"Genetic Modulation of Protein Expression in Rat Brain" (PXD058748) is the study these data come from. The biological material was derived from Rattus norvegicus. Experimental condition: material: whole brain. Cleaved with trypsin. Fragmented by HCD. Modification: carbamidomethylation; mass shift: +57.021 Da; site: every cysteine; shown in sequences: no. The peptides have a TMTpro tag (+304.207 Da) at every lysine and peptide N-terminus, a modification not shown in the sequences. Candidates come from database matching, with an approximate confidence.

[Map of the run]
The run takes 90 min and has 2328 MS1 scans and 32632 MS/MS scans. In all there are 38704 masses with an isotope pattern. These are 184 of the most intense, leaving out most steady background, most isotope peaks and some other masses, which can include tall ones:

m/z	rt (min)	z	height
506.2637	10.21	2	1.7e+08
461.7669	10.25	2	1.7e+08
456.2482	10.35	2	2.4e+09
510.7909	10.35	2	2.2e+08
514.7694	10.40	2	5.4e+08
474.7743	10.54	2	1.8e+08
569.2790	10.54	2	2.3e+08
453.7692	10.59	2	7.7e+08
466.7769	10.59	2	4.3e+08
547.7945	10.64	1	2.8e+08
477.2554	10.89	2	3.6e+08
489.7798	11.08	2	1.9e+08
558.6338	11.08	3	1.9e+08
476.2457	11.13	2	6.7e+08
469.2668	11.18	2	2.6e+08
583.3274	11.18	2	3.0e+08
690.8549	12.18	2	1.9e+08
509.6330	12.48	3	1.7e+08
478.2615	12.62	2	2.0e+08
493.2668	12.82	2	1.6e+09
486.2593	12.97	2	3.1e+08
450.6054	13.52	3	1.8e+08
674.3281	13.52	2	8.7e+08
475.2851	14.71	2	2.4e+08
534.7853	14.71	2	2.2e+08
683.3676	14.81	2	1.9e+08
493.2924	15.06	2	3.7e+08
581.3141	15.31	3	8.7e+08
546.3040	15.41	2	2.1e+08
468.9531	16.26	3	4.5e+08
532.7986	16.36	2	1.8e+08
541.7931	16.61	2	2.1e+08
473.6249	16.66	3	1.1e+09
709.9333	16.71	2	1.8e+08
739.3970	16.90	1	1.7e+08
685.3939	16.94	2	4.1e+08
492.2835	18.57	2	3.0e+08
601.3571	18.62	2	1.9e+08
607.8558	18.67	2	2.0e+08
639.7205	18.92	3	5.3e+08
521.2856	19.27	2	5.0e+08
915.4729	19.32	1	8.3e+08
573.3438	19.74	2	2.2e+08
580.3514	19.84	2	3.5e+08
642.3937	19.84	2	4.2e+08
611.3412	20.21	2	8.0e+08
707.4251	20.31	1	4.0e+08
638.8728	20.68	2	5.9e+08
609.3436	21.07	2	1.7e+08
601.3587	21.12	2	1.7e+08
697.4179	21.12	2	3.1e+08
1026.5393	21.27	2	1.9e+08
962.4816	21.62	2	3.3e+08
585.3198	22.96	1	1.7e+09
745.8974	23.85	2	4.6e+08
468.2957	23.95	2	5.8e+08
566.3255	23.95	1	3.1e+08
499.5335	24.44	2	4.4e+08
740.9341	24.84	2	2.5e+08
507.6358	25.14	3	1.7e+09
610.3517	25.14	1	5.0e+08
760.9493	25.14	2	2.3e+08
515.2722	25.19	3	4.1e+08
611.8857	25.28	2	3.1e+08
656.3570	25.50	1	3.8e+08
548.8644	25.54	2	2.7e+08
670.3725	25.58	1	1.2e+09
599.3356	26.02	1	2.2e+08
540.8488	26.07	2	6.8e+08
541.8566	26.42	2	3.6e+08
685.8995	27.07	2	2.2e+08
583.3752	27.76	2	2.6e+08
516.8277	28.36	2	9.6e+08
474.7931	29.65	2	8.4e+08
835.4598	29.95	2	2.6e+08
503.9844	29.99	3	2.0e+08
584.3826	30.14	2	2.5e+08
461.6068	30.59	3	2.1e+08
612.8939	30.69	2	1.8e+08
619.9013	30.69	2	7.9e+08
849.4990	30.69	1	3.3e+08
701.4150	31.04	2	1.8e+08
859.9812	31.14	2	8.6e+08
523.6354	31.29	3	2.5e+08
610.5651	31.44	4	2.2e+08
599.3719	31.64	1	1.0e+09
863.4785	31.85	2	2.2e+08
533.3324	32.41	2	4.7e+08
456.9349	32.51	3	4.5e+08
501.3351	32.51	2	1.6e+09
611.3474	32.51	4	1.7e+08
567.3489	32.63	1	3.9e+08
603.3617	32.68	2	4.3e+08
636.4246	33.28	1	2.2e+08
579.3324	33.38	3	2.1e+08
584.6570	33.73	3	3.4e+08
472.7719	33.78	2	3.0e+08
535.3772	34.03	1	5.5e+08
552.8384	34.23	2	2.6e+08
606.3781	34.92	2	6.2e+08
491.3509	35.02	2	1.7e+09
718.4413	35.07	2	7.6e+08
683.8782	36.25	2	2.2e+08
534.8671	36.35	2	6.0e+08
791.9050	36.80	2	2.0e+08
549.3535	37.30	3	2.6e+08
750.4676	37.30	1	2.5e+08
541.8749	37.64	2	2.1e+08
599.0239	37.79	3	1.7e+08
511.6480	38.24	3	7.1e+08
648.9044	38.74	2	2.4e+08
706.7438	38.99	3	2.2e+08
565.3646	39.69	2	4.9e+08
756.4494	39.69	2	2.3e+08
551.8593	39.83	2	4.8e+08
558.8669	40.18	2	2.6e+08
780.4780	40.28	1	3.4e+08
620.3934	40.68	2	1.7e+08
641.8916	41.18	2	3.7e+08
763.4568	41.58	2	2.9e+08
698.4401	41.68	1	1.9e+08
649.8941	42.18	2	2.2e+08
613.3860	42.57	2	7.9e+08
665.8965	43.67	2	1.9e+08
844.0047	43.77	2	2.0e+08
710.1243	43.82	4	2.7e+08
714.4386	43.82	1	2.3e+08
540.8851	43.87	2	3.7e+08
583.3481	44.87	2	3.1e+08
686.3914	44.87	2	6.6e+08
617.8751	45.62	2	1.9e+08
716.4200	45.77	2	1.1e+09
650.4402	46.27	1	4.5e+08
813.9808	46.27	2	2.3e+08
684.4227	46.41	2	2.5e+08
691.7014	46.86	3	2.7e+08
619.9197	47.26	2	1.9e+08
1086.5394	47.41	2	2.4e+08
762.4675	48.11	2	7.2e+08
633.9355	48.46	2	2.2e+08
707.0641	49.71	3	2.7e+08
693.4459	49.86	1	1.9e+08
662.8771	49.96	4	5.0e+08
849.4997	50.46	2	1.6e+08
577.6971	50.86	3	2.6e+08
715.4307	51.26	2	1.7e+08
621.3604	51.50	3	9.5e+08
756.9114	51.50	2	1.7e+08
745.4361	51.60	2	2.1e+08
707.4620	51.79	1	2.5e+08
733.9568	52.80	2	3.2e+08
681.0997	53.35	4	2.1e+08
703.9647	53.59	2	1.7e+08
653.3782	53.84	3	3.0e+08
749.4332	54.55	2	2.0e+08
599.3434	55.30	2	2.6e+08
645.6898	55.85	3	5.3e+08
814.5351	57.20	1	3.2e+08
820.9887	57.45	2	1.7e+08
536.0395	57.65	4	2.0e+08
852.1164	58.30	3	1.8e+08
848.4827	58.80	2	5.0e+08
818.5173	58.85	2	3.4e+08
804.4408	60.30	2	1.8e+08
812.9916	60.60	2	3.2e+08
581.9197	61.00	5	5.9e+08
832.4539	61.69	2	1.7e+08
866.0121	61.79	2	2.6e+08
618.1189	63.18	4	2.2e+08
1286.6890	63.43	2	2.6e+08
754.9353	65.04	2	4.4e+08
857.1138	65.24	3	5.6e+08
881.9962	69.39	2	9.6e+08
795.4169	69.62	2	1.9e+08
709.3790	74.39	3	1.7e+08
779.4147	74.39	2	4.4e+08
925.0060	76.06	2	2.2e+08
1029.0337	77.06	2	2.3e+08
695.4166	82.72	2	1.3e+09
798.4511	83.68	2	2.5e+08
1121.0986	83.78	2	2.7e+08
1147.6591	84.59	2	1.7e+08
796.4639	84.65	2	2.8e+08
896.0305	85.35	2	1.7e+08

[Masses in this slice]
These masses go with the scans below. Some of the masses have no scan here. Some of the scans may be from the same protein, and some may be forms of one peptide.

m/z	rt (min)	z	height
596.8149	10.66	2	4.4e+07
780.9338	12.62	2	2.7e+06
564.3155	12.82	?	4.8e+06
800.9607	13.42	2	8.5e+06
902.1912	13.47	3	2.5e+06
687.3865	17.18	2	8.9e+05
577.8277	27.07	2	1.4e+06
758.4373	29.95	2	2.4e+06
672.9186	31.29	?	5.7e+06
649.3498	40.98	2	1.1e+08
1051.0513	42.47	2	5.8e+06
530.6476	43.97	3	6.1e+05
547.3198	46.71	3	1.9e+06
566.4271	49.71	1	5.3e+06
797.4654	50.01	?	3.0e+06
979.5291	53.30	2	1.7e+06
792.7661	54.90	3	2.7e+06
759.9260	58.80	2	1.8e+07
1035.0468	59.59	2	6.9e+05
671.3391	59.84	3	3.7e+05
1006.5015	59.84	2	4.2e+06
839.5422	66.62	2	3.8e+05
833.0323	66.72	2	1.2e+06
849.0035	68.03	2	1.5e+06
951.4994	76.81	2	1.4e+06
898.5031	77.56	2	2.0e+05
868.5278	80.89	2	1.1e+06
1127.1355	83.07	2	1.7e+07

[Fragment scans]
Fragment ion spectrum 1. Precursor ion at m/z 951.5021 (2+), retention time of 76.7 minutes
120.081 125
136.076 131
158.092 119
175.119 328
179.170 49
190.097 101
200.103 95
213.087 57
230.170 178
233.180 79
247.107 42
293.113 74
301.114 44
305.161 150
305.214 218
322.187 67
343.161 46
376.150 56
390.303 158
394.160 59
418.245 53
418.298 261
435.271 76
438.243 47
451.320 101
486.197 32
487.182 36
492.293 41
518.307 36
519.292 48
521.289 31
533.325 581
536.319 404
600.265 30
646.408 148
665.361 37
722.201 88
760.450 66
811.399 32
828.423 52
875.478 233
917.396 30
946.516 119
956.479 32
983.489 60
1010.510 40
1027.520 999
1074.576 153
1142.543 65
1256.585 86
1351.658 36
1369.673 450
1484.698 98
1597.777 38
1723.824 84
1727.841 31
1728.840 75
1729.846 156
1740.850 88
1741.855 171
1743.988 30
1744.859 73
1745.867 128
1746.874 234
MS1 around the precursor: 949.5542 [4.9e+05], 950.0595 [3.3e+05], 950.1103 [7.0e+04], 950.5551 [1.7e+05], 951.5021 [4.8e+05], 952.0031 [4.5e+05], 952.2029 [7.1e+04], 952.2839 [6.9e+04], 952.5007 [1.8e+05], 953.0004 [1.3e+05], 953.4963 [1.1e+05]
Best match: LDLNDAQYETLFR
ID confidence: 0.99
Could also be: none
Annotation:
- y8, 1027.520
- b2, 533.325
- y11, 1369.673
- y4, 536.319
- y1, 175.119
- b1, 418.298
- b5, 875.478
- intact tag, 305.214
- a1, 390.303
- b7, 1074.576
- y2-NH3, 305.161
- b3, 646.408
- Imm-Y, 136.076
- Imm-F, 120.081
- b6, 946.516
- y1-NH3, 158.092
- y12, 1484.698
- AQ internal, 200.103
- y10, 1256.585
- y3, 435.271
- YE internal, 293.113
- y2, 322.187
- b4, 760.450
- y9, 1142.543
- YET internal, 394.160
- YET-H2O internal, 376.150
- y3-NH3, 418.245
- y6, 828.423
- y4-NH3, 519.292
- DLN internal, 343.161
- NDA internal, 301.114
- y5, 665.361
- y4-H2O, 518.307
- y11-H2O, 1351.658
- y7, 956.479
- y6-NH3, 811.399

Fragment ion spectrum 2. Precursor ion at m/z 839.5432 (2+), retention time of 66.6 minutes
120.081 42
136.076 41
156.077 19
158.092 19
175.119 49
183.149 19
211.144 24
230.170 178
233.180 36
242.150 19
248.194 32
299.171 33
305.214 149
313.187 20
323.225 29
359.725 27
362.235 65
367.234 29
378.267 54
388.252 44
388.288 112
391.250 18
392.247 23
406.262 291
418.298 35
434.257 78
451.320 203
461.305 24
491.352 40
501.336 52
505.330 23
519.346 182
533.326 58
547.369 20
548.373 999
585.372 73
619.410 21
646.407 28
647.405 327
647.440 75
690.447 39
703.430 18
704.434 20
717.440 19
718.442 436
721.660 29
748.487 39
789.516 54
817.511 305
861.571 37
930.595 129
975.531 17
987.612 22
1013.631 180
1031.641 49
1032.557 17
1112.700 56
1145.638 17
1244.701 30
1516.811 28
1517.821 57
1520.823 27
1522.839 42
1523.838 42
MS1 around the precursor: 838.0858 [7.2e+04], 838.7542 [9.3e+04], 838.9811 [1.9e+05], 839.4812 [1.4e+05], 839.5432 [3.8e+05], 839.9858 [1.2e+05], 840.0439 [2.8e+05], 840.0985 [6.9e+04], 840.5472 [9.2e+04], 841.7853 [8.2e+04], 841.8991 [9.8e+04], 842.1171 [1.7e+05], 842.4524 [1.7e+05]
Best match: TIQAVLTVPK
ID confidence: 0.99
Could also be: none
Annotation:
- y2, 548.373
- b4, 718.442
- b3, 647.405
- b5, 817.511
- b1, 406.262
- y1, 451.320
- b2, 519.346
- b7-H2O, 1013.631
- intact tag, 305.214
- b6, 930.595
- y3, 647.440
- b8-H2O, 1112.700
- a1, 378.267
- a5, 789.516
- b2-H2O, 501.336
- b7, 1031.641
- a2, 491.352
- y4, 748.487
- a4, 690.447
- y5, 861.571
- QAV internal, 299.171
- a3, 619.410
- IQA internal, 313.187
- IQ internal, 242.150

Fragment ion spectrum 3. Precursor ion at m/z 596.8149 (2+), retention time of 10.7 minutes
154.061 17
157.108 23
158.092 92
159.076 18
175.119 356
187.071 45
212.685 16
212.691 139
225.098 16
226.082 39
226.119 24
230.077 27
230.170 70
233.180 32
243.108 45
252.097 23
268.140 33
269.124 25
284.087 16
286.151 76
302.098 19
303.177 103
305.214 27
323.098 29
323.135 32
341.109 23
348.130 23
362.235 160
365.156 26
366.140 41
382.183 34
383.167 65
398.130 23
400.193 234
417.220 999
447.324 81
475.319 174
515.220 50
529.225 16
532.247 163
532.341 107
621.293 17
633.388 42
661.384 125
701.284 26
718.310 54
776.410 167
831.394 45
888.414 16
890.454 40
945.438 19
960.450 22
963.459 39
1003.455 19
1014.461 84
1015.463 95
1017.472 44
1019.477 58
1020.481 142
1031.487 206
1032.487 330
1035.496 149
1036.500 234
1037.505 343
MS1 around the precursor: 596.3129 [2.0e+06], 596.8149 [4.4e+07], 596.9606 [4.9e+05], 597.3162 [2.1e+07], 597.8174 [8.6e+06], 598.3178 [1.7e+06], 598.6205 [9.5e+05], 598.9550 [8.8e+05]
Best match: GLGEDNQR
ID confidence: 0.99
Could also be: none
Annotation:
- y3, 417.220
- y1, 175.119
- y3-NH3, 400.193
- b2, 475.319
- b5, 776.410
- y4, 532.247
- b1, 362.235
- b4, 661.384
- b3, 532.341
- y2, 303.177
- y1-NH3, 158.092
- a2, 447.324
- y2-NH3, 286.151
- y6, 718.310
- y4-NH3, 515.220
- NQ internal, 243.108
- y7, 831.394
- GE internal, 187.071
- a4, 633.388
- b6, 890.454
- intact tag, 305.214
- DN internal, 230.077
- y6-NH3, 701.284
- y1-H2O, 157.108
- GED internal, 302.098
- GE-CO internal, 159.076
- GED-H2O internal, 284.087

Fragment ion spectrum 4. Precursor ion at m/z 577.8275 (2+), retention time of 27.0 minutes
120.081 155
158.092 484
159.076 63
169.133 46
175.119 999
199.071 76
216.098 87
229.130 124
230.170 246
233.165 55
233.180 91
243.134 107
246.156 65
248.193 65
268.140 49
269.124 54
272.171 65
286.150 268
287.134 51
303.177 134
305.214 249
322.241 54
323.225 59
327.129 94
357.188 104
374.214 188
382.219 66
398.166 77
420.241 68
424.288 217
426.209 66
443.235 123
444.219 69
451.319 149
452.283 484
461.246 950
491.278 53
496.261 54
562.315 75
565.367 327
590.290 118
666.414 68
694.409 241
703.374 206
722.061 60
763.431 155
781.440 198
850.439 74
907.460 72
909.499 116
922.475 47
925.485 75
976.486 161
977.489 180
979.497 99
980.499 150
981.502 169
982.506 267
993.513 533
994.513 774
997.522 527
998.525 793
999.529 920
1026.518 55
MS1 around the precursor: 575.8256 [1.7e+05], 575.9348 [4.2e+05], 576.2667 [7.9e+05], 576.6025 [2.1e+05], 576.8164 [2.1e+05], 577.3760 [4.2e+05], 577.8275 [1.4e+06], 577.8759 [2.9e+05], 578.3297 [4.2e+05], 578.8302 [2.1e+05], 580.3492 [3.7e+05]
Best match: FIESAGAR
ID confidence: 0.99
Could also be: none
Annotation:
- y1, 175.119
- y5, 461.246
- b1, 452.283
- y1-NH3, 158.092
- b2, 565.367
- y3-NH3, 286.150
- intact tag, 305.214
- b3, 694.409
- a1, 424.288
- y7, 703.374
- b4, 781.440
- y4, 374.214
- Imm-F, 120.081
- b4-H2O, 763.431
- y3, 303.177
- y2-NH3, 229.130
- y5-H2O, 443.235
- y6, 590.290
- b6, 909.499
- IE internal, 243.134
- y4-NH3, 357.188
- SAG internal, 216.098
- y5-NH3, 444.219
- a3, 666.414
- y2, 246.156
- SA internal, 159.076
- y6-NH3 2+, 287.134

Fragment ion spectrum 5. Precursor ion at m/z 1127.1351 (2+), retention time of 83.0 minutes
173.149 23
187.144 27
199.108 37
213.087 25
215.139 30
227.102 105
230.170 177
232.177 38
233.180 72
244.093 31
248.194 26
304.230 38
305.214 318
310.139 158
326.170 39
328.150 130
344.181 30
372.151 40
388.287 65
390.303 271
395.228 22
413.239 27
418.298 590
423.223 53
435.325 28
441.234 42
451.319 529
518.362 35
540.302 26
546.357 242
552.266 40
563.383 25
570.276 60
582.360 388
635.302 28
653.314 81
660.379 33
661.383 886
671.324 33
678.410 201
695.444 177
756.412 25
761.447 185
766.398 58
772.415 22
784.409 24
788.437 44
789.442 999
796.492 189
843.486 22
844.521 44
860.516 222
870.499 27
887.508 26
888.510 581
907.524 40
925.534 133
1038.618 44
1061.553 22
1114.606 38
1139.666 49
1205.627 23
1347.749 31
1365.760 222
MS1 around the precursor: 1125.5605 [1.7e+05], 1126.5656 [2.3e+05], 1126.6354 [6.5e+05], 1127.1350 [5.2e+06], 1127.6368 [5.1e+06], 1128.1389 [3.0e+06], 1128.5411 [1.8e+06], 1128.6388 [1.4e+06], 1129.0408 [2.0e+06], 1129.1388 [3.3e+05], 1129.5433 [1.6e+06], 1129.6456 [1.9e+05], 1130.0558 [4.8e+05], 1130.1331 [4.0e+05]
Best match: LQDQVPETIETLMK
ID confidence: 0.99
Could also be: none
Annotation:
- b4, 789.442
- b3, 661.383
- b1, 418.298
- b5, 888.510
- y1, 451.319
- y2, 582.360
- intact tag, 305.214
- a1, 390.303
- b2, 546.357
- y9, 1365.760
- a5, 860.516
- y4, 796.492
- a4, 761.447
- y3, 695.444
- PET-H2O internal, 310.139
- y5, 925.534
- PET internal, 328.150
- PE internal, 227.102
- PETIE internal, 570.276
- y7, 1139.666
- y6, 1038.618
- y11-NH3 2+, 788.437
- PETI internal, 441.234
- QDQ internal, 372.151
- y5-H2O, 907.524
- VPE internal, 326.170
- b7, 1114.606
- PE-CO internal, 199.108
- a2, 518.362
- PETIET internal, 671.324
- QD internal, 244.093
- y9-H2O, 1347.749
- ETI internal, 344.181
- TI internal, 215.139
- b5-H2O, 870.499
- TI-CO internal, 187.144
- b4-NH3, 772.415

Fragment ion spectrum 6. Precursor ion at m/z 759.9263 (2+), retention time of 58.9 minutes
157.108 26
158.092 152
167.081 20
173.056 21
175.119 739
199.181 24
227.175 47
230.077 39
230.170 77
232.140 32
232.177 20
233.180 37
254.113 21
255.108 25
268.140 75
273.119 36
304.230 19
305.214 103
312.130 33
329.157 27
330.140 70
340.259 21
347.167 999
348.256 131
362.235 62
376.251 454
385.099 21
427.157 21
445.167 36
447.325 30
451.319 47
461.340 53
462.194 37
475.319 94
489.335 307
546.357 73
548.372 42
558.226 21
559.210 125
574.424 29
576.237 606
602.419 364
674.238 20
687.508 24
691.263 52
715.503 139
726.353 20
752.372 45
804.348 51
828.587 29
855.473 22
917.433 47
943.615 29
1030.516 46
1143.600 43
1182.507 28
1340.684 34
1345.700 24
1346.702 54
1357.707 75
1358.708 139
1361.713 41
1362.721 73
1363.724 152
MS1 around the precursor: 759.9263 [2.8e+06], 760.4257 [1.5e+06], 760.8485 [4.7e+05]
Best match: AILILDNDGDR
ID confidence: 0.99
Could also be: none
Annotation:
- y3, 347.167
- y1, 175.119
- y5, 576.237
- b1, 376.251
- b3, 602.419
- b2, 489.335
- y1-NH3, 158.092
- b4, 715.503
- a1, 348.256
- y5-NH3, 559.210
- intact tag, 305.214
- y3-NH3, 330.140
- a2, 461.340
- y6, 691.263
- y7, 804.348
- y8, 917.433
- IL internal, 227.175
- y9, 1030.516
- y10, 1143.600
- DN internal, 230.077
- y4, 462.194
- y4-NH3, 445.167
- y2-NH3, 273.119
- a3, 574.424
- b5, 828.587
- b6, 943.615
- y3-H2O, 329.157
- y1-H2O, 157.108
- a4, 687.508
- IL-CO internal, 199.181
- DG internal, 173.056
- y5-H2O, 558.226
- ILI internal, 340.259
- y6-NH3, 674.238

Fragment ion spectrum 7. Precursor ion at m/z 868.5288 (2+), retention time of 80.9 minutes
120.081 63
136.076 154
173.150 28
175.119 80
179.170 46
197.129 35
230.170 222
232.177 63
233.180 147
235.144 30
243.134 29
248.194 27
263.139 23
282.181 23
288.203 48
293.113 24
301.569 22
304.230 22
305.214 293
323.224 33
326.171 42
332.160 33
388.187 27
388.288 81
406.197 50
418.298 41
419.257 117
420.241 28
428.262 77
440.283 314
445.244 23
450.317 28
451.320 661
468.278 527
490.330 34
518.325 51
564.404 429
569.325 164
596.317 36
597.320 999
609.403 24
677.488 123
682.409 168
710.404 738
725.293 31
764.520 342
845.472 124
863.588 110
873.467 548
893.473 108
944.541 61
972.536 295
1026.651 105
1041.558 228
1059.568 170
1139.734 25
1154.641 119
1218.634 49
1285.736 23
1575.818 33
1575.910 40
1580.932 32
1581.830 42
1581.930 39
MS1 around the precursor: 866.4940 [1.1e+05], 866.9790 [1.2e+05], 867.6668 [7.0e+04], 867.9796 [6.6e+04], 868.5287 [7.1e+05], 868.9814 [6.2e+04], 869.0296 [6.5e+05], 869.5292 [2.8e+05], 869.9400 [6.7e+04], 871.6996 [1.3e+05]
Best match: YEIYVSILK
ID confidence: 0.99
Could also be: none
Annotation:
- b2, 597.320
- b3, 710.404
- y1, 451.320
- b4, 873.467
- b1, 468.278
- y2, 564.404
- y4, 764.520
- a1, 440.283
- b5, 972.536
- intact tag, 305.214
- b6-H2O, 1041.558
- b6, 1059.568
- a3, 682.409
- a2, 569.325
- Imm-Y, 136.076
- a4, 845.472
- y3, 677.488
- b7-H2O, 1154.641
- y5, 863.588
- y6, 1026.651
- a5, 944.541
- EIY internal, 406.197
- YV-CO internal, 235.144
- EI internal, 243.134
- EIY-H2O internal, 388.187
- y7, 1139.734
- b8, 1285.736
- YV internal, 263.139

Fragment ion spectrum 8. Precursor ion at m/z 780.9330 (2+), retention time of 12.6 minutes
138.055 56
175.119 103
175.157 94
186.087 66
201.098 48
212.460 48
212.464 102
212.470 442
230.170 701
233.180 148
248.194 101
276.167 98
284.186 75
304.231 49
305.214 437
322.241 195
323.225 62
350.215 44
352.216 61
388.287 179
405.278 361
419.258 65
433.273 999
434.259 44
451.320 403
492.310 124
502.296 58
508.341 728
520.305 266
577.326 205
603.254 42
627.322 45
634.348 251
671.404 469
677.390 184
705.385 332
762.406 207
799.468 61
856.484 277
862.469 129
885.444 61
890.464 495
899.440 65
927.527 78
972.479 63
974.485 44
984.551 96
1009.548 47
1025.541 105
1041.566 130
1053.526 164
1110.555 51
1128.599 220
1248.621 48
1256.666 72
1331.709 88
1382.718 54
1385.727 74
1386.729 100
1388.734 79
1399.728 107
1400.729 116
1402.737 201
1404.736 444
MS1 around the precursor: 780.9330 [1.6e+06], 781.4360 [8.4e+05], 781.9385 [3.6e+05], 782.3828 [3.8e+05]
Best match: QSGGAGQYGK
ID confidence: 0.99
Could also be: none
Annotation:
- b1, 433.273
- y2, 508.341
- b7, 890.464
- y3, 671.404
- intact tag, 305.214
- y1, 451.320
- a1, 405.278
- b5, 705.385
- y5, 856.484
- b2, 520.305
- b4, 634.348
- y9, 1128.599
- b6, 762.406
- b3, 577.326
- a5, 677.390
- b8, 1053.526
- y8, 1041.566
- a7, 862.469
- a2, 492.310
- y7, 984.551
- y6, 927.527
- GQ internal, 186.087
- y4, 799.468
- b2-H2O, 502.296
- b9, 1110.555

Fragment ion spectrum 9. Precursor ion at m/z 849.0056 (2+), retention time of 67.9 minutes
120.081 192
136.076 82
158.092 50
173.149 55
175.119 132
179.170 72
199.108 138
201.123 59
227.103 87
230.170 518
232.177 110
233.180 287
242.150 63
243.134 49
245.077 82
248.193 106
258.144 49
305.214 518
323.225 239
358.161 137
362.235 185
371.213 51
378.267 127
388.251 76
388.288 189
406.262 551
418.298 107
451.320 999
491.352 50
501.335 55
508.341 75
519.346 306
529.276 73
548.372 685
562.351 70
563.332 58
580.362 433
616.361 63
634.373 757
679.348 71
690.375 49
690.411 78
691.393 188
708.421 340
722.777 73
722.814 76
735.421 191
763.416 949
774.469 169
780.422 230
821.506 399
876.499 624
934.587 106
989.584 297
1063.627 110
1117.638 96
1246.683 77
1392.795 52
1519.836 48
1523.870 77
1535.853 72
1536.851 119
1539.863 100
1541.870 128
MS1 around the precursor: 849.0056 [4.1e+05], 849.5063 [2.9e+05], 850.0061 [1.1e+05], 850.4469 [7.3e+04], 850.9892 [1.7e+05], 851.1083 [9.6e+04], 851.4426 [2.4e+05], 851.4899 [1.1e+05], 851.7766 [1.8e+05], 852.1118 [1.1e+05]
Best match: TLDEILQEK
ID confidence: 0.99
Could also be: none
Annotation:
- y1, 451.320
- b4, 763.416
- b3, 634.373
- b5, 876.499
- b1, 406.262
- intact tag, 305.214
- y2, 580.362
- y4, 821.506
- y3, 708.421
- b2, 519.346
- b6, 989.584
- a4, 735.421
- y3-NH3, 691.393
- LDE internal, 358.161
- a1, 378.267
- y6, 1063.627
- y5, 934.587
- b7, 1117.638
- DE internal, 245.077
- y3-H2O, 690.411
- b8, 1246.683
- y2-H2O, 562.351
- b3-H2O, 616.361
- LQ internal, 242.150
- y2-NH3, 563.332
- b2-H2O, 501.335
- a2, 491.352
- EI internal, 243.134

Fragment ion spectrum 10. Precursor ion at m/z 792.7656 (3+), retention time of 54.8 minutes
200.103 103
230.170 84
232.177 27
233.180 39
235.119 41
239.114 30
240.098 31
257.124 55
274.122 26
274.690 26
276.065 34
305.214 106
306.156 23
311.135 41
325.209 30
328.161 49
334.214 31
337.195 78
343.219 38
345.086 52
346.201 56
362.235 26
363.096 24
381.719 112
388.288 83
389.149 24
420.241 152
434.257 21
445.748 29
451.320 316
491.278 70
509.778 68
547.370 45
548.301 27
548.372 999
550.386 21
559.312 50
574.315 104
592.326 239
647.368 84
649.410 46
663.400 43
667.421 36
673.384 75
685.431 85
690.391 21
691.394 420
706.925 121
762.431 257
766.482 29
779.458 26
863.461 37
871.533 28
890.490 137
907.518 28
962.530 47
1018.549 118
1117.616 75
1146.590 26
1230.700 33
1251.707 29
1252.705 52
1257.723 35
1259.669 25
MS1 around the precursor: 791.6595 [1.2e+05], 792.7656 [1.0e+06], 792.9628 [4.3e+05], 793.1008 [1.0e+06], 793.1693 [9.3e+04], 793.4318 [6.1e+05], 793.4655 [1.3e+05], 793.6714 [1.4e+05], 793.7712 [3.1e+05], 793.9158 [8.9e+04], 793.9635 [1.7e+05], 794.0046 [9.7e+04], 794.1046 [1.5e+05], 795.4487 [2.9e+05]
Best match: DATVAQQVLCDSVHPK
ID confidence: 0.99
Could also be: none
Annotation:
- y2, 548.372
- b4, 691.394
- y1, 451.320
- b5, 762.431
- b3, 592.326
- b1, 420.241
- b6, 890.490
- b7, 1018.549
- intact tag, 305.214
- b3-H2O, 574.315
- AQ internal, 200.103
- y3, 685.431
- b8, 1117.616
- b4-H2O, 673.384
- b2, 491.278
- QQ internal, 257.124
- CDS-H2O internal, 345.086
- AQQ internal, 328.161
- a4, 663.400
- HP internal, 235.119
- y3 2+, 343.219
- y3-H2O, 667.421
- CD internal, 276.065
- b9, 1230.700
- y5, 871.533
- y7, 1146.590
- LC internal, 274.122
- y2 2+, 274.690
- y8, 1259.669
- CDS internal, 363.096
- LCD internal, 389.149

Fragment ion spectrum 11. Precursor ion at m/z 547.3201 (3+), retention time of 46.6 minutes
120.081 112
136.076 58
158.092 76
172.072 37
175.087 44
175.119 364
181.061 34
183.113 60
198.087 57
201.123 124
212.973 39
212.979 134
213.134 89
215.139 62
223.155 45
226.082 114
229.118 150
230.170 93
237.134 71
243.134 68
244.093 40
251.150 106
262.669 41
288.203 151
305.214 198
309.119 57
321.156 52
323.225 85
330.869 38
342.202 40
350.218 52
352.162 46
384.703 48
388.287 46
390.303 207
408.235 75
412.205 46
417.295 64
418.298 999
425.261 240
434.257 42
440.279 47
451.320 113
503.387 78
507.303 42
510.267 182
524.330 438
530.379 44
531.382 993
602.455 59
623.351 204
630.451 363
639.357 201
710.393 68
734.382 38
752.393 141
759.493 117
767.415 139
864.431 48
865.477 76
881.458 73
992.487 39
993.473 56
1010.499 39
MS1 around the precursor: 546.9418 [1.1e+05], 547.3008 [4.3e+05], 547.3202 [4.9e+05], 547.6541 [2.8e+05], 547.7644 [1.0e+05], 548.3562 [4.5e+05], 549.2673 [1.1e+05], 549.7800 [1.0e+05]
Best match: LLVENGADVHLR
ID confidence: 0.99
Could also be: none
Annotation:
- b1, 418.298
- b2, 531.382
- y4, 524.330
- y1, 175.119
- b3, 630.451
- y3, 425.261
- a1, 390.303
- y5, 639.357
- intact tag, 305.214
- y2, 288.203
- VE internal, 229.118
- y7, 767.415
- VE-CO internal, 201.123
- b4, 759.493
- EN-H2O internal, 226.082
- HL internal, 251.150
- y3 2+, 213.134
- a2, 503.387
- y1-NH3, 158.092
- y3-NH3, 408.235
- y8, 881.458
- VH internal, 237.134
- y6, 710.393
- a3, 602.455
- y9-NH3, 993.473
- VHL internal, 350.218
- y8-NH3, 864.431
- DVH internal, 352.162
- HL-CO internal, 223.155
- y4-NH3, 507.303
- y4 2+, 262.669
- EN internal, 244.093
- LVE internal, 342.202
- y9, 1010.499
- y9-H2O, 992.487
- NG internal, 172.072

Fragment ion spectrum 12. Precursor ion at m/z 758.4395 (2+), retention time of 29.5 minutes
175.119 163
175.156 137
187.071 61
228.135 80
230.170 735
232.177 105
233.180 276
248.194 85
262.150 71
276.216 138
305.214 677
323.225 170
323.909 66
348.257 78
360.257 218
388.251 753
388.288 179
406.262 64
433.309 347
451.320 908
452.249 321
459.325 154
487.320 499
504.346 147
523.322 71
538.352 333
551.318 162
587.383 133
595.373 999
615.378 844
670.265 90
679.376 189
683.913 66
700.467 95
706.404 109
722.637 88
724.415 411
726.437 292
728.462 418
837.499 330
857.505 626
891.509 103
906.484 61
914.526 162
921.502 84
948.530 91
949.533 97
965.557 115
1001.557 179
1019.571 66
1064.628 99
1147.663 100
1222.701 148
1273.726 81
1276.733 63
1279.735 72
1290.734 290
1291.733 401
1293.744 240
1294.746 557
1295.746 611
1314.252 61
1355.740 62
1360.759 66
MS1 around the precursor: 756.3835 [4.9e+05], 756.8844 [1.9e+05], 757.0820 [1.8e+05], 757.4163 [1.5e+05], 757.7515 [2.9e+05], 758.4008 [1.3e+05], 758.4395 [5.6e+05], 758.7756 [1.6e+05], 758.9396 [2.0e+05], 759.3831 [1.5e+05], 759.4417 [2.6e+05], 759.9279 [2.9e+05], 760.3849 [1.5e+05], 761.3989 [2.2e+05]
Best match: M[Oxidation]VQLEGSK
ID confidence: 0.99
Could also be: none
Annotation:
- y3, 595.373
- y1, 451.320
- b3-CH4SO, 615.378
- intact tag, 305.214
- b5-CH4SO, 857.505
- b2-CH4SO, 487.320
- b4-CH4SO, 728.462
- y4, 724.415
- y1-H2O, 433.309
- y2, 538.352
- y5, 837.499
- b1, 452.249
- parent-CH4SO 2+, 726.437
- b3, 679.376
- b7-CH4SO, 1001.557
- b2, 551.318
- b6-CH4SO, 914.526
- y6, 965.557
- y4-H2O, 706.404
- y7, 1064.628
- y6-NH3 13C, 949.533
- y6-NH3, 948.530
- b5, 921.502
- a2, 523.322

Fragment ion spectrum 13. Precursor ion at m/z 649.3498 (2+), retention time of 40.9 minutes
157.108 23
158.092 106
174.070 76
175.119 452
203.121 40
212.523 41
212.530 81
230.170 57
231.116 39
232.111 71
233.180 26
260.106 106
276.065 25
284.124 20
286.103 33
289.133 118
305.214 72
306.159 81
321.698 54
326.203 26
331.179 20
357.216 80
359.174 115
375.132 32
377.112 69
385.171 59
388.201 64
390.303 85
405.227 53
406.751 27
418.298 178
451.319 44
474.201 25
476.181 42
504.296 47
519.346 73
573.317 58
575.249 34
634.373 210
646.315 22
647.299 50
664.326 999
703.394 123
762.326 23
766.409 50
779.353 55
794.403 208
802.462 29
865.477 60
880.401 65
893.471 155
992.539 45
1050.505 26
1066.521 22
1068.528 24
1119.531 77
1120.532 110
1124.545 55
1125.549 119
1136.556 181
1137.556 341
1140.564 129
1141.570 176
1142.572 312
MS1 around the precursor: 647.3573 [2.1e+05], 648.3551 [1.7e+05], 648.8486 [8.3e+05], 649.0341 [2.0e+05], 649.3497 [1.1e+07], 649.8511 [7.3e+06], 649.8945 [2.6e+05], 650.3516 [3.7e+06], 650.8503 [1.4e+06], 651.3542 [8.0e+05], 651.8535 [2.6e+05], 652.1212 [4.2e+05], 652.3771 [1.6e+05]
Best match: LTDCVVMR
ID confidence: 0.99
Could also be: none
Annotation:
- y5, 664.326
- y1, 175.119
- b3, 634.373
- b4, 794.403
- b1, 418.298
- b5, 893.471
- y2-NH3, 289.133
- CVV internal, 359.174
- CV internal, 260.106
- y1-NH3, 158.092
- a1, 390.303
- y2, 306.159
- b2, 519.346
- intact tag, 305.214
- CV-CO internal, 232.111
- TDC internal, 377.112
- y7, 880.401
- y3-NH3, 388.201
- a5, 865.477
- y6, 779.353
- y3, 405.227
- a4, 766.409
- y5-NH3, 647.299
- y4, 504.296
- b6, 992.539
- TDCV internal, 476.181
- VM-CO internal, 203.121
- VM internal, 231.116
- DCV internal, 375.132
- DCVV internal, 474.201
- DC internal, 276.065
- y1-H2O, 157.108
- y6-NH3, 762.326

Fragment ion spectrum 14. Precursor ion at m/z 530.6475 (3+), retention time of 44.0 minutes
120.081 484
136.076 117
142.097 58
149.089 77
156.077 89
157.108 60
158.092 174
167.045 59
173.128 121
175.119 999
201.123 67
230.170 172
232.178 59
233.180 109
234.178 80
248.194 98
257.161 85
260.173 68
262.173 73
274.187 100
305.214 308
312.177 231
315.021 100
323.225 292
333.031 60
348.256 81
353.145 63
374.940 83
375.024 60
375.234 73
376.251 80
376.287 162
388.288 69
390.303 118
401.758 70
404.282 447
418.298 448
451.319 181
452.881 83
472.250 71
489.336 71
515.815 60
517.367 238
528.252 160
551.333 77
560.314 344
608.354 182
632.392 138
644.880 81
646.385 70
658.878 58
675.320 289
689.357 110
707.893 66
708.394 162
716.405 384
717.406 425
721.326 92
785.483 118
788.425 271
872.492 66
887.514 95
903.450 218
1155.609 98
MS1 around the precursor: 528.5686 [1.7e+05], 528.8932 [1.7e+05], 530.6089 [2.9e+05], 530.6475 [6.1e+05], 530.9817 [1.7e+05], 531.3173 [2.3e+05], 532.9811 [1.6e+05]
Best match: ILRDVEANTVR
ID confidence: 0.99
Could also be: none
Annotation:
- y1, 175.119
- b1, 418.298
- y5, 560.314
- intact tag, 305.214
- y7, 788.425
- y8, 903.450
- b8 2+, 608.354
- y1-NH3, 158.092
- a1, 390.303
- b4-NH3, 785.483
- y6, 689.357
- y2, 274.187
- y10-NH3, 1155.609
- y2-NH3, 257.161
- b7 2+, 551.333
- y3, 375.234
- y4-NH3, 472.250
- b4 2+, 401.758
- b6 2+, 515.815
- y1-H2O, 157.108
- b9 2+, 658.878

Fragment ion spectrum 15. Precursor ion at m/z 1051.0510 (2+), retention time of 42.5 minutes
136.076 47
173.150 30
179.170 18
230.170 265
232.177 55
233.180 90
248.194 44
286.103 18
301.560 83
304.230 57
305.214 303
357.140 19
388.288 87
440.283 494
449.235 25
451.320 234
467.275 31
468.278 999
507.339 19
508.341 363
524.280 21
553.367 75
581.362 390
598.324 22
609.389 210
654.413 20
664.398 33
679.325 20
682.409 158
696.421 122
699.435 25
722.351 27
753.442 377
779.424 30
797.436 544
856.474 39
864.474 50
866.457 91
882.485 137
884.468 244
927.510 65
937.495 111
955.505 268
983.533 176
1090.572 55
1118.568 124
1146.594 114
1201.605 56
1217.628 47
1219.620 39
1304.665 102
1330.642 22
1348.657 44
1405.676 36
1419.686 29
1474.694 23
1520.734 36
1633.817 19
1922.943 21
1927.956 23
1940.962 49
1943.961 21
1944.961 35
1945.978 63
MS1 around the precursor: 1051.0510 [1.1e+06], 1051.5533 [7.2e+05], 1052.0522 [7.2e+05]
Best match: YLTDSAYTEGSTGK
ID confidence: 0.99
Could also be: none
Annotation:
- b1, 468.278
- b4, 797.436
- a1, 440.283
- b2, 581.362
- y5, 753.442
- y2, 508.341
- intact tag, 305.214
- b6, 955.505
- b5, 884.468
- y1, 451.320
- y3, 609.389
- y7, 983.533
- b3, 682.409
- y6, 882.485
- b7, 1118.568
- y4, 696.421
- y8, 1146.594
- b6-H2O, 937.495
- y10, 1304.665
- b5-H2O, 866.457
- a2, 553.367
- a6, 927.510
- b8-H2O, 1201.605
- a7, 1090.572
- y6-H2O, 864.474
- Imm-Y, 136.076
- y9, 1217.628
- b9, 1348.657
- a5, 856.474
- b8, 1219.620
- y12, 1520.734
- b10, 1405.676
- b3-H2O, 664.398
- b4-H2O, 779.424
- y11, 1419.686
- b11-H2O, 1474.694
- b9-H2O, 1330.642
- a3, 654.413
- y13, 1633.817

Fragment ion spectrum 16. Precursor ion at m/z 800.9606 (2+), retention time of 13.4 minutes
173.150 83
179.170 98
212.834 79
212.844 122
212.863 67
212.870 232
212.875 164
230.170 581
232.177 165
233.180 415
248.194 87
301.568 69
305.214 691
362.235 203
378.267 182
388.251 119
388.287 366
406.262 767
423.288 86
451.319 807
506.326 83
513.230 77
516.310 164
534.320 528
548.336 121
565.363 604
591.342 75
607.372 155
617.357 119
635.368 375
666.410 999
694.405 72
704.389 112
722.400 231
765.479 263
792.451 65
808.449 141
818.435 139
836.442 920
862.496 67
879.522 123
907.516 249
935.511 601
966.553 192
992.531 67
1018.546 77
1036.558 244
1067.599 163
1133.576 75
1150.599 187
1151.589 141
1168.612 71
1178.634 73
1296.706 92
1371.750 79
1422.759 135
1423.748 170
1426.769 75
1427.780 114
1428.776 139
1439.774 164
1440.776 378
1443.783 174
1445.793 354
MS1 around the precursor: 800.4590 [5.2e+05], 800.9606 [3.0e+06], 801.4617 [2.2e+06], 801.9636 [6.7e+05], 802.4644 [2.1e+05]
Best match: TQTSNVTNK
ID confidence: 0.99
Could also be: none
Annotation:
- y3, 666.410
- b5, 836.442
- y1, 451.319
- b1, 406.262
- intact tag, 305.214
- y2, 565.363
- b6, 935.511
- b2, 534.320
- b3, 635.368
- y4, 765.479
- a6, 907.516
- b7, 1036.558
- b4, 722.400
- y6, 966.553
- b8, 1150.599
- a1, 378.267
- b2-H2O, 516.310
- y7, 1067.599
- a3, 607.372
- a5, 808.449
- b5-H2O, 818.435
- y5, 879.522
- y2-NH3, 548.336
- b3-H2O, 617.357
- b4-H2O, 704.389
- a2, 506.326
- b7-H2O, 1018.546
- b8-NH3, 1133.576
- y8-NH3, 1178.634
- a4, 694.405
- y5-NH3, 862.496
- parent-NH3 2+, 792.451

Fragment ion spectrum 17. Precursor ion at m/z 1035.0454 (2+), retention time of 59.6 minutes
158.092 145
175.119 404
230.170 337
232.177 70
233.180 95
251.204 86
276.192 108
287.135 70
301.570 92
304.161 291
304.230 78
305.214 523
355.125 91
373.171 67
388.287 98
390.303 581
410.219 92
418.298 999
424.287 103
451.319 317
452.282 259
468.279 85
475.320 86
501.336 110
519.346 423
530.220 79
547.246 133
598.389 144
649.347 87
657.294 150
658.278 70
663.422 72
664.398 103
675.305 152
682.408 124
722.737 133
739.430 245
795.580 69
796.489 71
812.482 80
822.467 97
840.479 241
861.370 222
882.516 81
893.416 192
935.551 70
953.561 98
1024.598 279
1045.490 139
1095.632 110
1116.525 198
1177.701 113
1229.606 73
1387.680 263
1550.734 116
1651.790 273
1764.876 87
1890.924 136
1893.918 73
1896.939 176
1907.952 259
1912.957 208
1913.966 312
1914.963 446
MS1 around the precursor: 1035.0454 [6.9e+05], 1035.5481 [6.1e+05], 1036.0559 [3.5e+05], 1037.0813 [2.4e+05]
Best match: LTYGTIAAIGEQNEER
ID confidence: 0.99
Could also be: none
Annotation:
- b1, 418.298
- a1, 390.303
- intact tag, 305.214
- b2, 519.346
- y1, 175.119
- y2, 304.161
- b7, 1024.598
- y15, 1651.790
- y13, 1387.680
- b4, 739.430
- b5, 840.479
- y7, 861.370
- y10, 1116.525
- y5, 675.305
- y5-H2O, 657.294
- y1-NH3, 158.092
- y9, 1045.490
- y4, 547.246
- b3, 682.408
- y14, 1550.734
- b8, 1095.632
- b2-H2O, 501.336
- b3-H2O, 664.398
- b6, 953.561
- b5-H2O, 822.467
- a5, 812.482
- y4-NH3, 530.220
- y11, 1229.606
- b6-H2O, 935.551
- y2-NH3, 287.135
- y5-NH3, 658.278

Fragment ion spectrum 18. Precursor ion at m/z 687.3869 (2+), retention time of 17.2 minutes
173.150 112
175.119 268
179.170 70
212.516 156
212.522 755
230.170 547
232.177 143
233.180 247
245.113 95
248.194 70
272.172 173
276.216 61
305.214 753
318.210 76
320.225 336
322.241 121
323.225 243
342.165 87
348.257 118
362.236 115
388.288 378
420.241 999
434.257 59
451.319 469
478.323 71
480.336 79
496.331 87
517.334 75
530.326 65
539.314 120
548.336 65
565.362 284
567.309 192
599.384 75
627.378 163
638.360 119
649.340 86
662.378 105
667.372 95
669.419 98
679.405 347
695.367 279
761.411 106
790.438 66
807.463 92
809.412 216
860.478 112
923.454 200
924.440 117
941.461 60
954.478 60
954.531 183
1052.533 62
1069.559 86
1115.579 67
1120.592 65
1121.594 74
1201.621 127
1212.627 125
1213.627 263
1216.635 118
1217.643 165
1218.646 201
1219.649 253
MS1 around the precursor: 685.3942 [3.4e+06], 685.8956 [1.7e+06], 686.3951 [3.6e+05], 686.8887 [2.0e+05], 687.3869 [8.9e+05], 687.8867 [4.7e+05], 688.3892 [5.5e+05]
Best match: DFQGGNK
ID confidence: 0.65
Could also be: none
Annotation:
- b1, 420.241
- intact tag, 305.214
- y1, 451.319
- y4, 679.405
- y2, 565.362
- b3, 695.367
- b5, 809.412
- b6, 923.454
- b2, 567.309
- y6, 954.531
- a2, 539.314
- y4-NH3, 662.378
- a3, 667.372
- y5, 807.463
- y5-NH3, 790.438
- y2-NH3, 548.336

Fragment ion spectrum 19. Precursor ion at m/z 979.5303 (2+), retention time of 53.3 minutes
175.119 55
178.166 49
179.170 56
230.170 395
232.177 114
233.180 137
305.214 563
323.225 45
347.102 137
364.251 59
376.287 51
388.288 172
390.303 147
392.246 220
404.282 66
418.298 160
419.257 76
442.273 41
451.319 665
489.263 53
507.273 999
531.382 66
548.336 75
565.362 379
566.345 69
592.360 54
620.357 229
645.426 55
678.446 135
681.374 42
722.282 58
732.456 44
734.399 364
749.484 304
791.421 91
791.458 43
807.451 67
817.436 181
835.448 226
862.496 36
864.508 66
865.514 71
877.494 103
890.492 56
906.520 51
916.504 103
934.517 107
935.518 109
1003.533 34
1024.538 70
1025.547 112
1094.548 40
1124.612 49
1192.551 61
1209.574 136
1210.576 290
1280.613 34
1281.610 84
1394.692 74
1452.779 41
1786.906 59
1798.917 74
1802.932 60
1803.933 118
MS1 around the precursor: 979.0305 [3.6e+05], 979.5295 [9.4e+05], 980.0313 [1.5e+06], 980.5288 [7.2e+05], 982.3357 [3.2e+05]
Best match: SDLNTVCDALNK
ID confidence: 0.99
Could also be: none
Annotation:
- b2, 507.273
- y1, 451.319
- intact tag, 305.214
- y2, 565.362
- b4, 734.399
- y4, 749.484
- b3, 620.357
- b5, 835.448
- b1, 392.246
- b5-H2O, 817.436
- CDA internal, 347.102
- b8, 1209.574
- y3, 678.446
- b6 13C, 935.518
- b6, 934.517
- b6-H2O, 916.504
- y2-NH3, 548.336
- y5 13C, 865.514
- y6, 1024.538
- a5, 807.451
- y5, 864.508
- b8-NH3, 1192.551
- a1, 364.251
- a3, 592.360
- b2-H2O, 489.263
- a6, 906.520
- y4-NH3, 732.456
- b7, 1094.548
- b9, 1280.613

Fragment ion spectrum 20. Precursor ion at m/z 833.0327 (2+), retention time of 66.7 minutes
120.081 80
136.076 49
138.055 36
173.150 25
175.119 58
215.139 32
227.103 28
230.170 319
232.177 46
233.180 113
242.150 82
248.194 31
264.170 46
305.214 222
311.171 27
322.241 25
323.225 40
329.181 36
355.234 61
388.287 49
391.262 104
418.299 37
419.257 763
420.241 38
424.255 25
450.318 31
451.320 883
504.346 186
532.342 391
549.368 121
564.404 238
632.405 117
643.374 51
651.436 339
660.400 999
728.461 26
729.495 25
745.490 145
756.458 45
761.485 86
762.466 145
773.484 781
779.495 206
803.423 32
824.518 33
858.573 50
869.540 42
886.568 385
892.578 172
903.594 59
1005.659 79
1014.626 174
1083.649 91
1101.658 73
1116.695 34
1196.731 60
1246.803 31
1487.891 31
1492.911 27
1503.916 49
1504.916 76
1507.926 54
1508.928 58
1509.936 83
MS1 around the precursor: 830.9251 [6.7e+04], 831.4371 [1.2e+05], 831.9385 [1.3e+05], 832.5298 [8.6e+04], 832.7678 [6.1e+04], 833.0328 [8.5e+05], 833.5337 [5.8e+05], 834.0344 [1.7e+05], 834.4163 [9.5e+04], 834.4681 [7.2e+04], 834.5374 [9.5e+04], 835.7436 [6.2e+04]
Best match: NLQLIQSIK
ID confidence: 0.99
Could also be: none
Annotation:
- b3, 660.400
- y1, 451.320
- b4, 773.484
- b1, 419.257
- b2, 532.342
- b5, 886.568
- y3, 651.436
- y2, 564.404
- intact tag, 305.214
- y4, 779.495
- a2, 504.346
- b6, 1014.626
- y5, 892.578
- a4, 745.490
- y4-NH3, 762.466
- a3, 632.405
- a1, 391.262
- b7-H2O, 1083.649
- y4-H2O, 761.485
- LQ internal, 242.150
- y6, 1005.659
- b7, 1101.658
- LQL internal, 355.234
- b8-H2O, 1196.731
- b3-NH3, 643.374
- a5, 858.573
- b4-NH3, 756.458
- b5-NH3, 869.540
- IQS internal, 329.181
- y7-NH3, 1116.695
- parent-NH3 2+, 824.518
- y8, 1246.803
- IQS-H2O internal, 311.171

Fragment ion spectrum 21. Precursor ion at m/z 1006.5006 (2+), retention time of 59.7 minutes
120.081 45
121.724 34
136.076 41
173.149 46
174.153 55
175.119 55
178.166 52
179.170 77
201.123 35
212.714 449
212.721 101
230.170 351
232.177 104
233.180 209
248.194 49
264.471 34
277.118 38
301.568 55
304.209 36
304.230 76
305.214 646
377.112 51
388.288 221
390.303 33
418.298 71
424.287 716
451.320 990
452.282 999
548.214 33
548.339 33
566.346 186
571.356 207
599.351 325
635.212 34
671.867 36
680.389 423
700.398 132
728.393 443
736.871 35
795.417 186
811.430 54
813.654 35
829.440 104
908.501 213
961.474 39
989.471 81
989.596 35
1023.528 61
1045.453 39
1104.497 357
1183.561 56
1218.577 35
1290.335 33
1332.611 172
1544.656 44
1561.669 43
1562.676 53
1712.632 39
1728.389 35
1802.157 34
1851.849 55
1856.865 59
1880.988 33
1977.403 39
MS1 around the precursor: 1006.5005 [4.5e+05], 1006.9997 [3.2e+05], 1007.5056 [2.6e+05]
Best match: FFETCDLDNDK
ID confidence: 0.99
Could also be: none
Annotation:
- b1, 452.282
- y1, 451.320
- a1, 424.287
- intact tag, 305.214
- b3, 728.393
- y3, 680.389
- b6, 1104.497
- b2, 599.351
- y5, 908.501
- a2, 571.356
- y4, 795.417
- y2, 566.346
- b8, 1332.611
- a3, 700.398
- b4, 829.440
- b5, 989.471
- y6, 1023.528
- y7, 1183.561
- b4-H2O, 811.430
- b10 13C, 1562.676
- TCD internal, 377.112
- Imm-F, 120.081
- b10-NH3, 1544.656
- b10, 1561.669
- a5, 961.474
- FE internal, 277.118
- y2-H2O, 548.339

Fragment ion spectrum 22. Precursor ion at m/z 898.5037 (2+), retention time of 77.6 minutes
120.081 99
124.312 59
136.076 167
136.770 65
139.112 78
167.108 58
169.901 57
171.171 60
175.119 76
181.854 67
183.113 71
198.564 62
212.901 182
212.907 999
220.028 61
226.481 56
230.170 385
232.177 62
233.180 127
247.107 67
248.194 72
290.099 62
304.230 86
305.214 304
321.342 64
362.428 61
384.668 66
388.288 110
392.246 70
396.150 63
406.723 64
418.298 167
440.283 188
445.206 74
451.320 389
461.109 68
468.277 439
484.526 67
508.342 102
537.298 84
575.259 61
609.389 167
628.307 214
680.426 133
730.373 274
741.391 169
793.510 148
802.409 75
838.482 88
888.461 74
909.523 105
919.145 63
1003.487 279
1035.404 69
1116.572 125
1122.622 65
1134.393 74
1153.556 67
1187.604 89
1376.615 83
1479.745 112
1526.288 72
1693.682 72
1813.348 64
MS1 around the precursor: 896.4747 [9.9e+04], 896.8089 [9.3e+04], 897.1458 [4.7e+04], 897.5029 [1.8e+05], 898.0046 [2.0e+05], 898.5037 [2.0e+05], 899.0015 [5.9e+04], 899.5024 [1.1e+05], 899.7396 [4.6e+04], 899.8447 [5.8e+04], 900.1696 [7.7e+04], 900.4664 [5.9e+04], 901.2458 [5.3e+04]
Best match: YCIFDLATGK
ID confidence: 0.90
Could also be: none
Annotation:
- b1, 468.277
- y1, 451.320
- intact tag, 305.214
- b5, 1003.487
- b2, 628.307
- a1, 440.283
- b3, 741.391
- Imm-Y, 136.076
- y3, 609.389
- y5, 793.510
- y4, 680.426
- b6, 1116.572
- y2, 508.342
- Imm-F, 120.081
- b7, 1187.604
- b4, 888.461

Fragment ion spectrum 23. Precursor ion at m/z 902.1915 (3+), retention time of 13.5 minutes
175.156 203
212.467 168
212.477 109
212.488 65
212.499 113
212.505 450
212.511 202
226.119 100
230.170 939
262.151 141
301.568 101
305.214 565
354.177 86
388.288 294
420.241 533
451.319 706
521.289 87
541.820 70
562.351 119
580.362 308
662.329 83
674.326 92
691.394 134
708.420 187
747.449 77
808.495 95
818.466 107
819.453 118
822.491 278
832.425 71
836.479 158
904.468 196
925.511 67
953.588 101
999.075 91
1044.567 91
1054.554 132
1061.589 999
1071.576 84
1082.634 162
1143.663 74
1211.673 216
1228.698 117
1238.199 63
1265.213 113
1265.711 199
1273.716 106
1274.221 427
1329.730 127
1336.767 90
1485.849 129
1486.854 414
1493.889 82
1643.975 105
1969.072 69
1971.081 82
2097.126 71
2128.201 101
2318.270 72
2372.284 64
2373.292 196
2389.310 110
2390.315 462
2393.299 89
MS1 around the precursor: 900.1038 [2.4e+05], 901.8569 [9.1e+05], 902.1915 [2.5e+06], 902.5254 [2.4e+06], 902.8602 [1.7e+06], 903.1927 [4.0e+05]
Best match: DTKEEKPQQQEK
ID confidence: 0.99
Could also be: none
Annotation:
- y6, 1061.589
- y1, 451.319
- intact tag, 305.214
- b1, 420.241
- y2, 580.362
- b6 2+, 822.491
- b5, 1211.673
- y3, 708.420
- b4, 1082.634
- y4, 836.479
- y3-NH3, 691.394
- y2-H2O, 562.351
- y4-NH3, 819.453
- y4-H2O, 818.466
- b6, 1643.975
- b3, 953.588
- b9 2+, 999.075
- y6-NH3, 1044.567
- b2, 521.289
- PQQ internal, 354.177
- y7, 1493.889
- y7 2+, 747.449
- b4 2+, 541.820

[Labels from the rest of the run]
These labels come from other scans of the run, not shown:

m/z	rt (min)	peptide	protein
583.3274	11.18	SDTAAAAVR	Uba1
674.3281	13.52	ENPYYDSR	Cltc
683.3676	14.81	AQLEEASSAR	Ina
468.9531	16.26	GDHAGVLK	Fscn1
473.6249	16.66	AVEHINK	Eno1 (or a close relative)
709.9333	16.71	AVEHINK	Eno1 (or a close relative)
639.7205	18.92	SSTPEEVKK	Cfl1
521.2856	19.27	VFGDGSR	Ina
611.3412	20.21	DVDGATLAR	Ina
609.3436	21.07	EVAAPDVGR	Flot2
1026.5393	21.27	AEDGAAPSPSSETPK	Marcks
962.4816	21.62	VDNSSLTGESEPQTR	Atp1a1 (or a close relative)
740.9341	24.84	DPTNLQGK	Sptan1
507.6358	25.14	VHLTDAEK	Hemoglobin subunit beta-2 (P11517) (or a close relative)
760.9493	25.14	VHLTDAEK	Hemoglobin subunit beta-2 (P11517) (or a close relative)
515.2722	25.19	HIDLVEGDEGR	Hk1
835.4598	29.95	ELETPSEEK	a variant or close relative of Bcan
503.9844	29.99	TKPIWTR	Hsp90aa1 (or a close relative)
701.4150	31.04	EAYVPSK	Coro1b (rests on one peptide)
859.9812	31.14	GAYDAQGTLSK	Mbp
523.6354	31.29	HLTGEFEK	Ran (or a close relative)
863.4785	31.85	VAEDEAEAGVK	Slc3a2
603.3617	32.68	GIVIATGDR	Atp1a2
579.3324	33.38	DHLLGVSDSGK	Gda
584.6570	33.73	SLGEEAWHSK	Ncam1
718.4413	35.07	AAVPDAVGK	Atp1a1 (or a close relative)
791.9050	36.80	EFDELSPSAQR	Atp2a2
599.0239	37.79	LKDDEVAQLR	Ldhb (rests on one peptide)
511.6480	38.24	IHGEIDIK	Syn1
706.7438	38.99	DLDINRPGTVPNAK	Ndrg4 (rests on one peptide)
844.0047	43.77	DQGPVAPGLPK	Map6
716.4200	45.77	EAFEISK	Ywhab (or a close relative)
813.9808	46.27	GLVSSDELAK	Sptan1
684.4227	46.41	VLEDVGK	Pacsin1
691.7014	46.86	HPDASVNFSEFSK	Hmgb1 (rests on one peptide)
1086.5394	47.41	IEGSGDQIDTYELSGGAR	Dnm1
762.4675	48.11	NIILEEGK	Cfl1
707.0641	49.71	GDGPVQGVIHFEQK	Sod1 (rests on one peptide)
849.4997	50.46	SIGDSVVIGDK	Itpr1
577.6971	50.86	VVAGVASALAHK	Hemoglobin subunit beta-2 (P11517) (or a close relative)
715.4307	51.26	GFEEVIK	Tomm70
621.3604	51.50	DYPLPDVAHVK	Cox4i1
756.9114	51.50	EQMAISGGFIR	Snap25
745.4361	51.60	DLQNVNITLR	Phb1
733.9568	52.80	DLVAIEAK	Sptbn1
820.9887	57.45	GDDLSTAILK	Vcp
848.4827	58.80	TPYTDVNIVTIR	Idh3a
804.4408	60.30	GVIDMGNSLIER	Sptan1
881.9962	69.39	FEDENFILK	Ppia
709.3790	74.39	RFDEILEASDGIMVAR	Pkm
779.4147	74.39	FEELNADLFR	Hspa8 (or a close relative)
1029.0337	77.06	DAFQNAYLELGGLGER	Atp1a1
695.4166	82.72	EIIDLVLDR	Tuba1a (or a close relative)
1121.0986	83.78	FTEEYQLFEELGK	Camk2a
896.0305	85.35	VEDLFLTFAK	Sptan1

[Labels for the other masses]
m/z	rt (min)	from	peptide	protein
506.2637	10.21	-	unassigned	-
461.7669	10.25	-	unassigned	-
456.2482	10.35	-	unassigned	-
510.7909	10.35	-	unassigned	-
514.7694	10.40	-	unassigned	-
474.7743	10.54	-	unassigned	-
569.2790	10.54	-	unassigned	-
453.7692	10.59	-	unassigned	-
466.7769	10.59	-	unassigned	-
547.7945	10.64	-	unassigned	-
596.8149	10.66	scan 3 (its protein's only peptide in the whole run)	GLGEDNQR	Man2c1 (rests on one peptide)
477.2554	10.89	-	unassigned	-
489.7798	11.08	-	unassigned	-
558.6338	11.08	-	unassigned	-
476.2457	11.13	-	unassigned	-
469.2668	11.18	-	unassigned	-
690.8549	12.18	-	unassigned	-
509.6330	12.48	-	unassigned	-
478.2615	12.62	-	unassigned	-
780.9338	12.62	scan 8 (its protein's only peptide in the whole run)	QSGGAGQYGK	Gfm1 (rests on one peptide)
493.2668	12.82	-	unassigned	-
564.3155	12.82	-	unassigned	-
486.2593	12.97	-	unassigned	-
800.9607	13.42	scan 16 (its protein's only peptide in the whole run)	TQTSNVTNK	Ralyl (rests on one peptide)
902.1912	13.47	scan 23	DTKEEKPQQQEK	Nefm
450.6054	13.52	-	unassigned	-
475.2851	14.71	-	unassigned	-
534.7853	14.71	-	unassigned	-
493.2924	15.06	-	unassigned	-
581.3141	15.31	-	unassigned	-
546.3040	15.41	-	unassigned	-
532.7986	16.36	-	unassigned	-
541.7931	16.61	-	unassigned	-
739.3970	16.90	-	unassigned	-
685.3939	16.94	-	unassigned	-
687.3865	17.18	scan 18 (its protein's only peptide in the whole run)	DFQGGNK (uncertain)	Kdr, if the peptide is right (rests on one peptide)
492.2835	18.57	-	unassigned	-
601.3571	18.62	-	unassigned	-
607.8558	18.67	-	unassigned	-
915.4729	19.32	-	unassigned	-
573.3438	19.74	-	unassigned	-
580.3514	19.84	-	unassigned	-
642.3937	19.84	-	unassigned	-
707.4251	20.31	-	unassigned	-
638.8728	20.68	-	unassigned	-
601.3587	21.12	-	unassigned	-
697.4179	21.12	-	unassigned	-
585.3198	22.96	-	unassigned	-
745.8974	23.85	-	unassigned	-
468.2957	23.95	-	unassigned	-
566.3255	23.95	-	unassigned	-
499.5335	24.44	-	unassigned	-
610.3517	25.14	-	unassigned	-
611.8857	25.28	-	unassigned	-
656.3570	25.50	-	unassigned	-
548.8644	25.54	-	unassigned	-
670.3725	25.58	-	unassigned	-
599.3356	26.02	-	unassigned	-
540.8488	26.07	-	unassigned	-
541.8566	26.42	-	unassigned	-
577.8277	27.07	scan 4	FIESAGAR	Ggh
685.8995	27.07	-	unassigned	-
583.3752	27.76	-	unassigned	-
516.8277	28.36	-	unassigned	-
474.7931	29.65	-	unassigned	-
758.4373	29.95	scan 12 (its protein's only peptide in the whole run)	M[Oxidation]VQLEGSK	Pgd (rests on one peptide)
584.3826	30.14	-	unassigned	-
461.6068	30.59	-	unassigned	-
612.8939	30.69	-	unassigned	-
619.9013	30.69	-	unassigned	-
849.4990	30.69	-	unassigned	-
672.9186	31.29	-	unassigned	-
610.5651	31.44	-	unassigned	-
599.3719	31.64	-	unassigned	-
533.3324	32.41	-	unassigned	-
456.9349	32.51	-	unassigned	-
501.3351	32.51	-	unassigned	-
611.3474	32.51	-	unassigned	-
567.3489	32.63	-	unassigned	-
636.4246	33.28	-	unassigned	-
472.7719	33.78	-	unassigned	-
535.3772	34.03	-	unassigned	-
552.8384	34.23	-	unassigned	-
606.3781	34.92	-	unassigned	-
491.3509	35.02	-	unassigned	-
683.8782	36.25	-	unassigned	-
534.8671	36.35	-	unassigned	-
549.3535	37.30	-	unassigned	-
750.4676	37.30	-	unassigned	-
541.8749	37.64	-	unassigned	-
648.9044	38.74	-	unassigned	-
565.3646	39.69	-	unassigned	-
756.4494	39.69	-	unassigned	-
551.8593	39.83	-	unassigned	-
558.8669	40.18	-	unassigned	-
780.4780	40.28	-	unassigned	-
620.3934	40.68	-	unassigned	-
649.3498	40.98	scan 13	LTDCVVMR	Hnrnpa1 (or a close relative)
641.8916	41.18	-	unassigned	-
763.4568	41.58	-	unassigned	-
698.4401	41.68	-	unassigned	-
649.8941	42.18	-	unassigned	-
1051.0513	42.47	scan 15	YLTDSAYTEGSTGK	Trpv2
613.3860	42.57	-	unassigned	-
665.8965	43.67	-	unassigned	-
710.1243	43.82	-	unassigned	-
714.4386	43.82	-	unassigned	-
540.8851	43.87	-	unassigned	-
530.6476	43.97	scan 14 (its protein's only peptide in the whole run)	ILRDVEANTVR	Rapgef4 (rests on one peptide)
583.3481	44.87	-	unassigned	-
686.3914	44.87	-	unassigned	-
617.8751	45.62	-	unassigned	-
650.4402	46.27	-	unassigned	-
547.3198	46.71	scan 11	LLVENGADVHLR	Trpv2
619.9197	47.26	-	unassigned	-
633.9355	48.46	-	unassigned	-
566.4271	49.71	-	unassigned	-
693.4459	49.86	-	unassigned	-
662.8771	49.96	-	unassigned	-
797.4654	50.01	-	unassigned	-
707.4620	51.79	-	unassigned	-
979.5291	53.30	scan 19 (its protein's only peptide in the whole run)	SDLNTVCDALNK	Tph2 (rests on one peptide)
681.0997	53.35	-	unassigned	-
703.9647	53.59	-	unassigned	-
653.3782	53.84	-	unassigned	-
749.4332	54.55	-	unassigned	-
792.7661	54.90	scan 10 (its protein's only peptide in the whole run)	DATVAQQVLCDSVHPK	Elmod1 (rests on one peptide)
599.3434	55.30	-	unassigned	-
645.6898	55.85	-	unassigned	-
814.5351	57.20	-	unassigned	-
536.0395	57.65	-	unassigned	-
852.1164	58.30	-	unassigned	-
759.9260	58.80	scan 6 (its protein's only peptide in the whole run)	AILILDNDGDR	Copz1 (rests on one peptide)
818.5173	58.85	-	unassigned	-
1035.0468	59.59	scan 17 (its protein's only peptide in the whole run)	LTYGTIAAIGEQNEER	Ecel1 (rests on one peptide)
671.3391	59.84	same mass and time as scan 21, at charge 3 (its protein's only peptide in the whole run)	FFETCDLDNDK	Sparc (rests on one peptide)
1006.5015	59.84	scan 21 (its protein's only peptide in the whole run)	FFETCDLDNDK	Sparc (rests on one peptide)
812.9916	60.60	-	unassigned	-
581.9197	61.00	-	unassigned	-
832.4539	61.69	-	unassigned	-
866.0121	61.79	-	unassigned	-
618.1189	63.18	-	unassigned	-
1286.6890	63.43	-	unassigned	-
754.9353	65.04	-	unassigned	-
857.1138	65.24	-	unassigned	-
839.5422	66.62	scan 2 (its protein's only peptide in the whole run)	TIQAVLTVPK	Serpinf1 (rests on one peptide)
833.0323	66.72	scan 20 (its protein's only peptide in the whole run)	NLQLIQSIK	Zfp598 (rests on one peptide)
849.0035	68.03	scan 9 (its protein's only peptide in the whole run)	TLDEILQEK	Cdk11b (rests on one peptide)
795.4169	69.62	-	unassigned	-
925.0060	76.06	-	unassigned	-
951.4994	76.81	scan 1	LDLNDAQYETLFR	Ggh
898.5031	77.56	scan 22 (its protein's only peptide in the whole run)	YCIFDLATGK	Ubr5 (rests on one peptide)
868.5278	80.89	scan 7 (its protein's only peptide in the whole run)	YEIYVSILK	Psd3 (rests on one peptide)
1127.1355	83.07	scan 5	LQDQVPETIETLMK	Atp8a1
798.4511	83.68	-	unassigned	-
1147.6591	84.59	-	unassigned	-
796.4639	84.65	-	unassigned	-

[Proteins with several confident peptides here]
- Scans 1 and 4: 2 peptides of Gamma-glutamyl hydrolase (Ggh, Q62867). These scans cover residues 62-69 and 75-87 of its 317 residues.
- Scans 11 and 15: 2 peptides of Transient receptor potential cation channel subfamily V member 2 (Trpv2, Q9WUD2). These scans cover residues 105-118 and 182-193 of its 761 residues.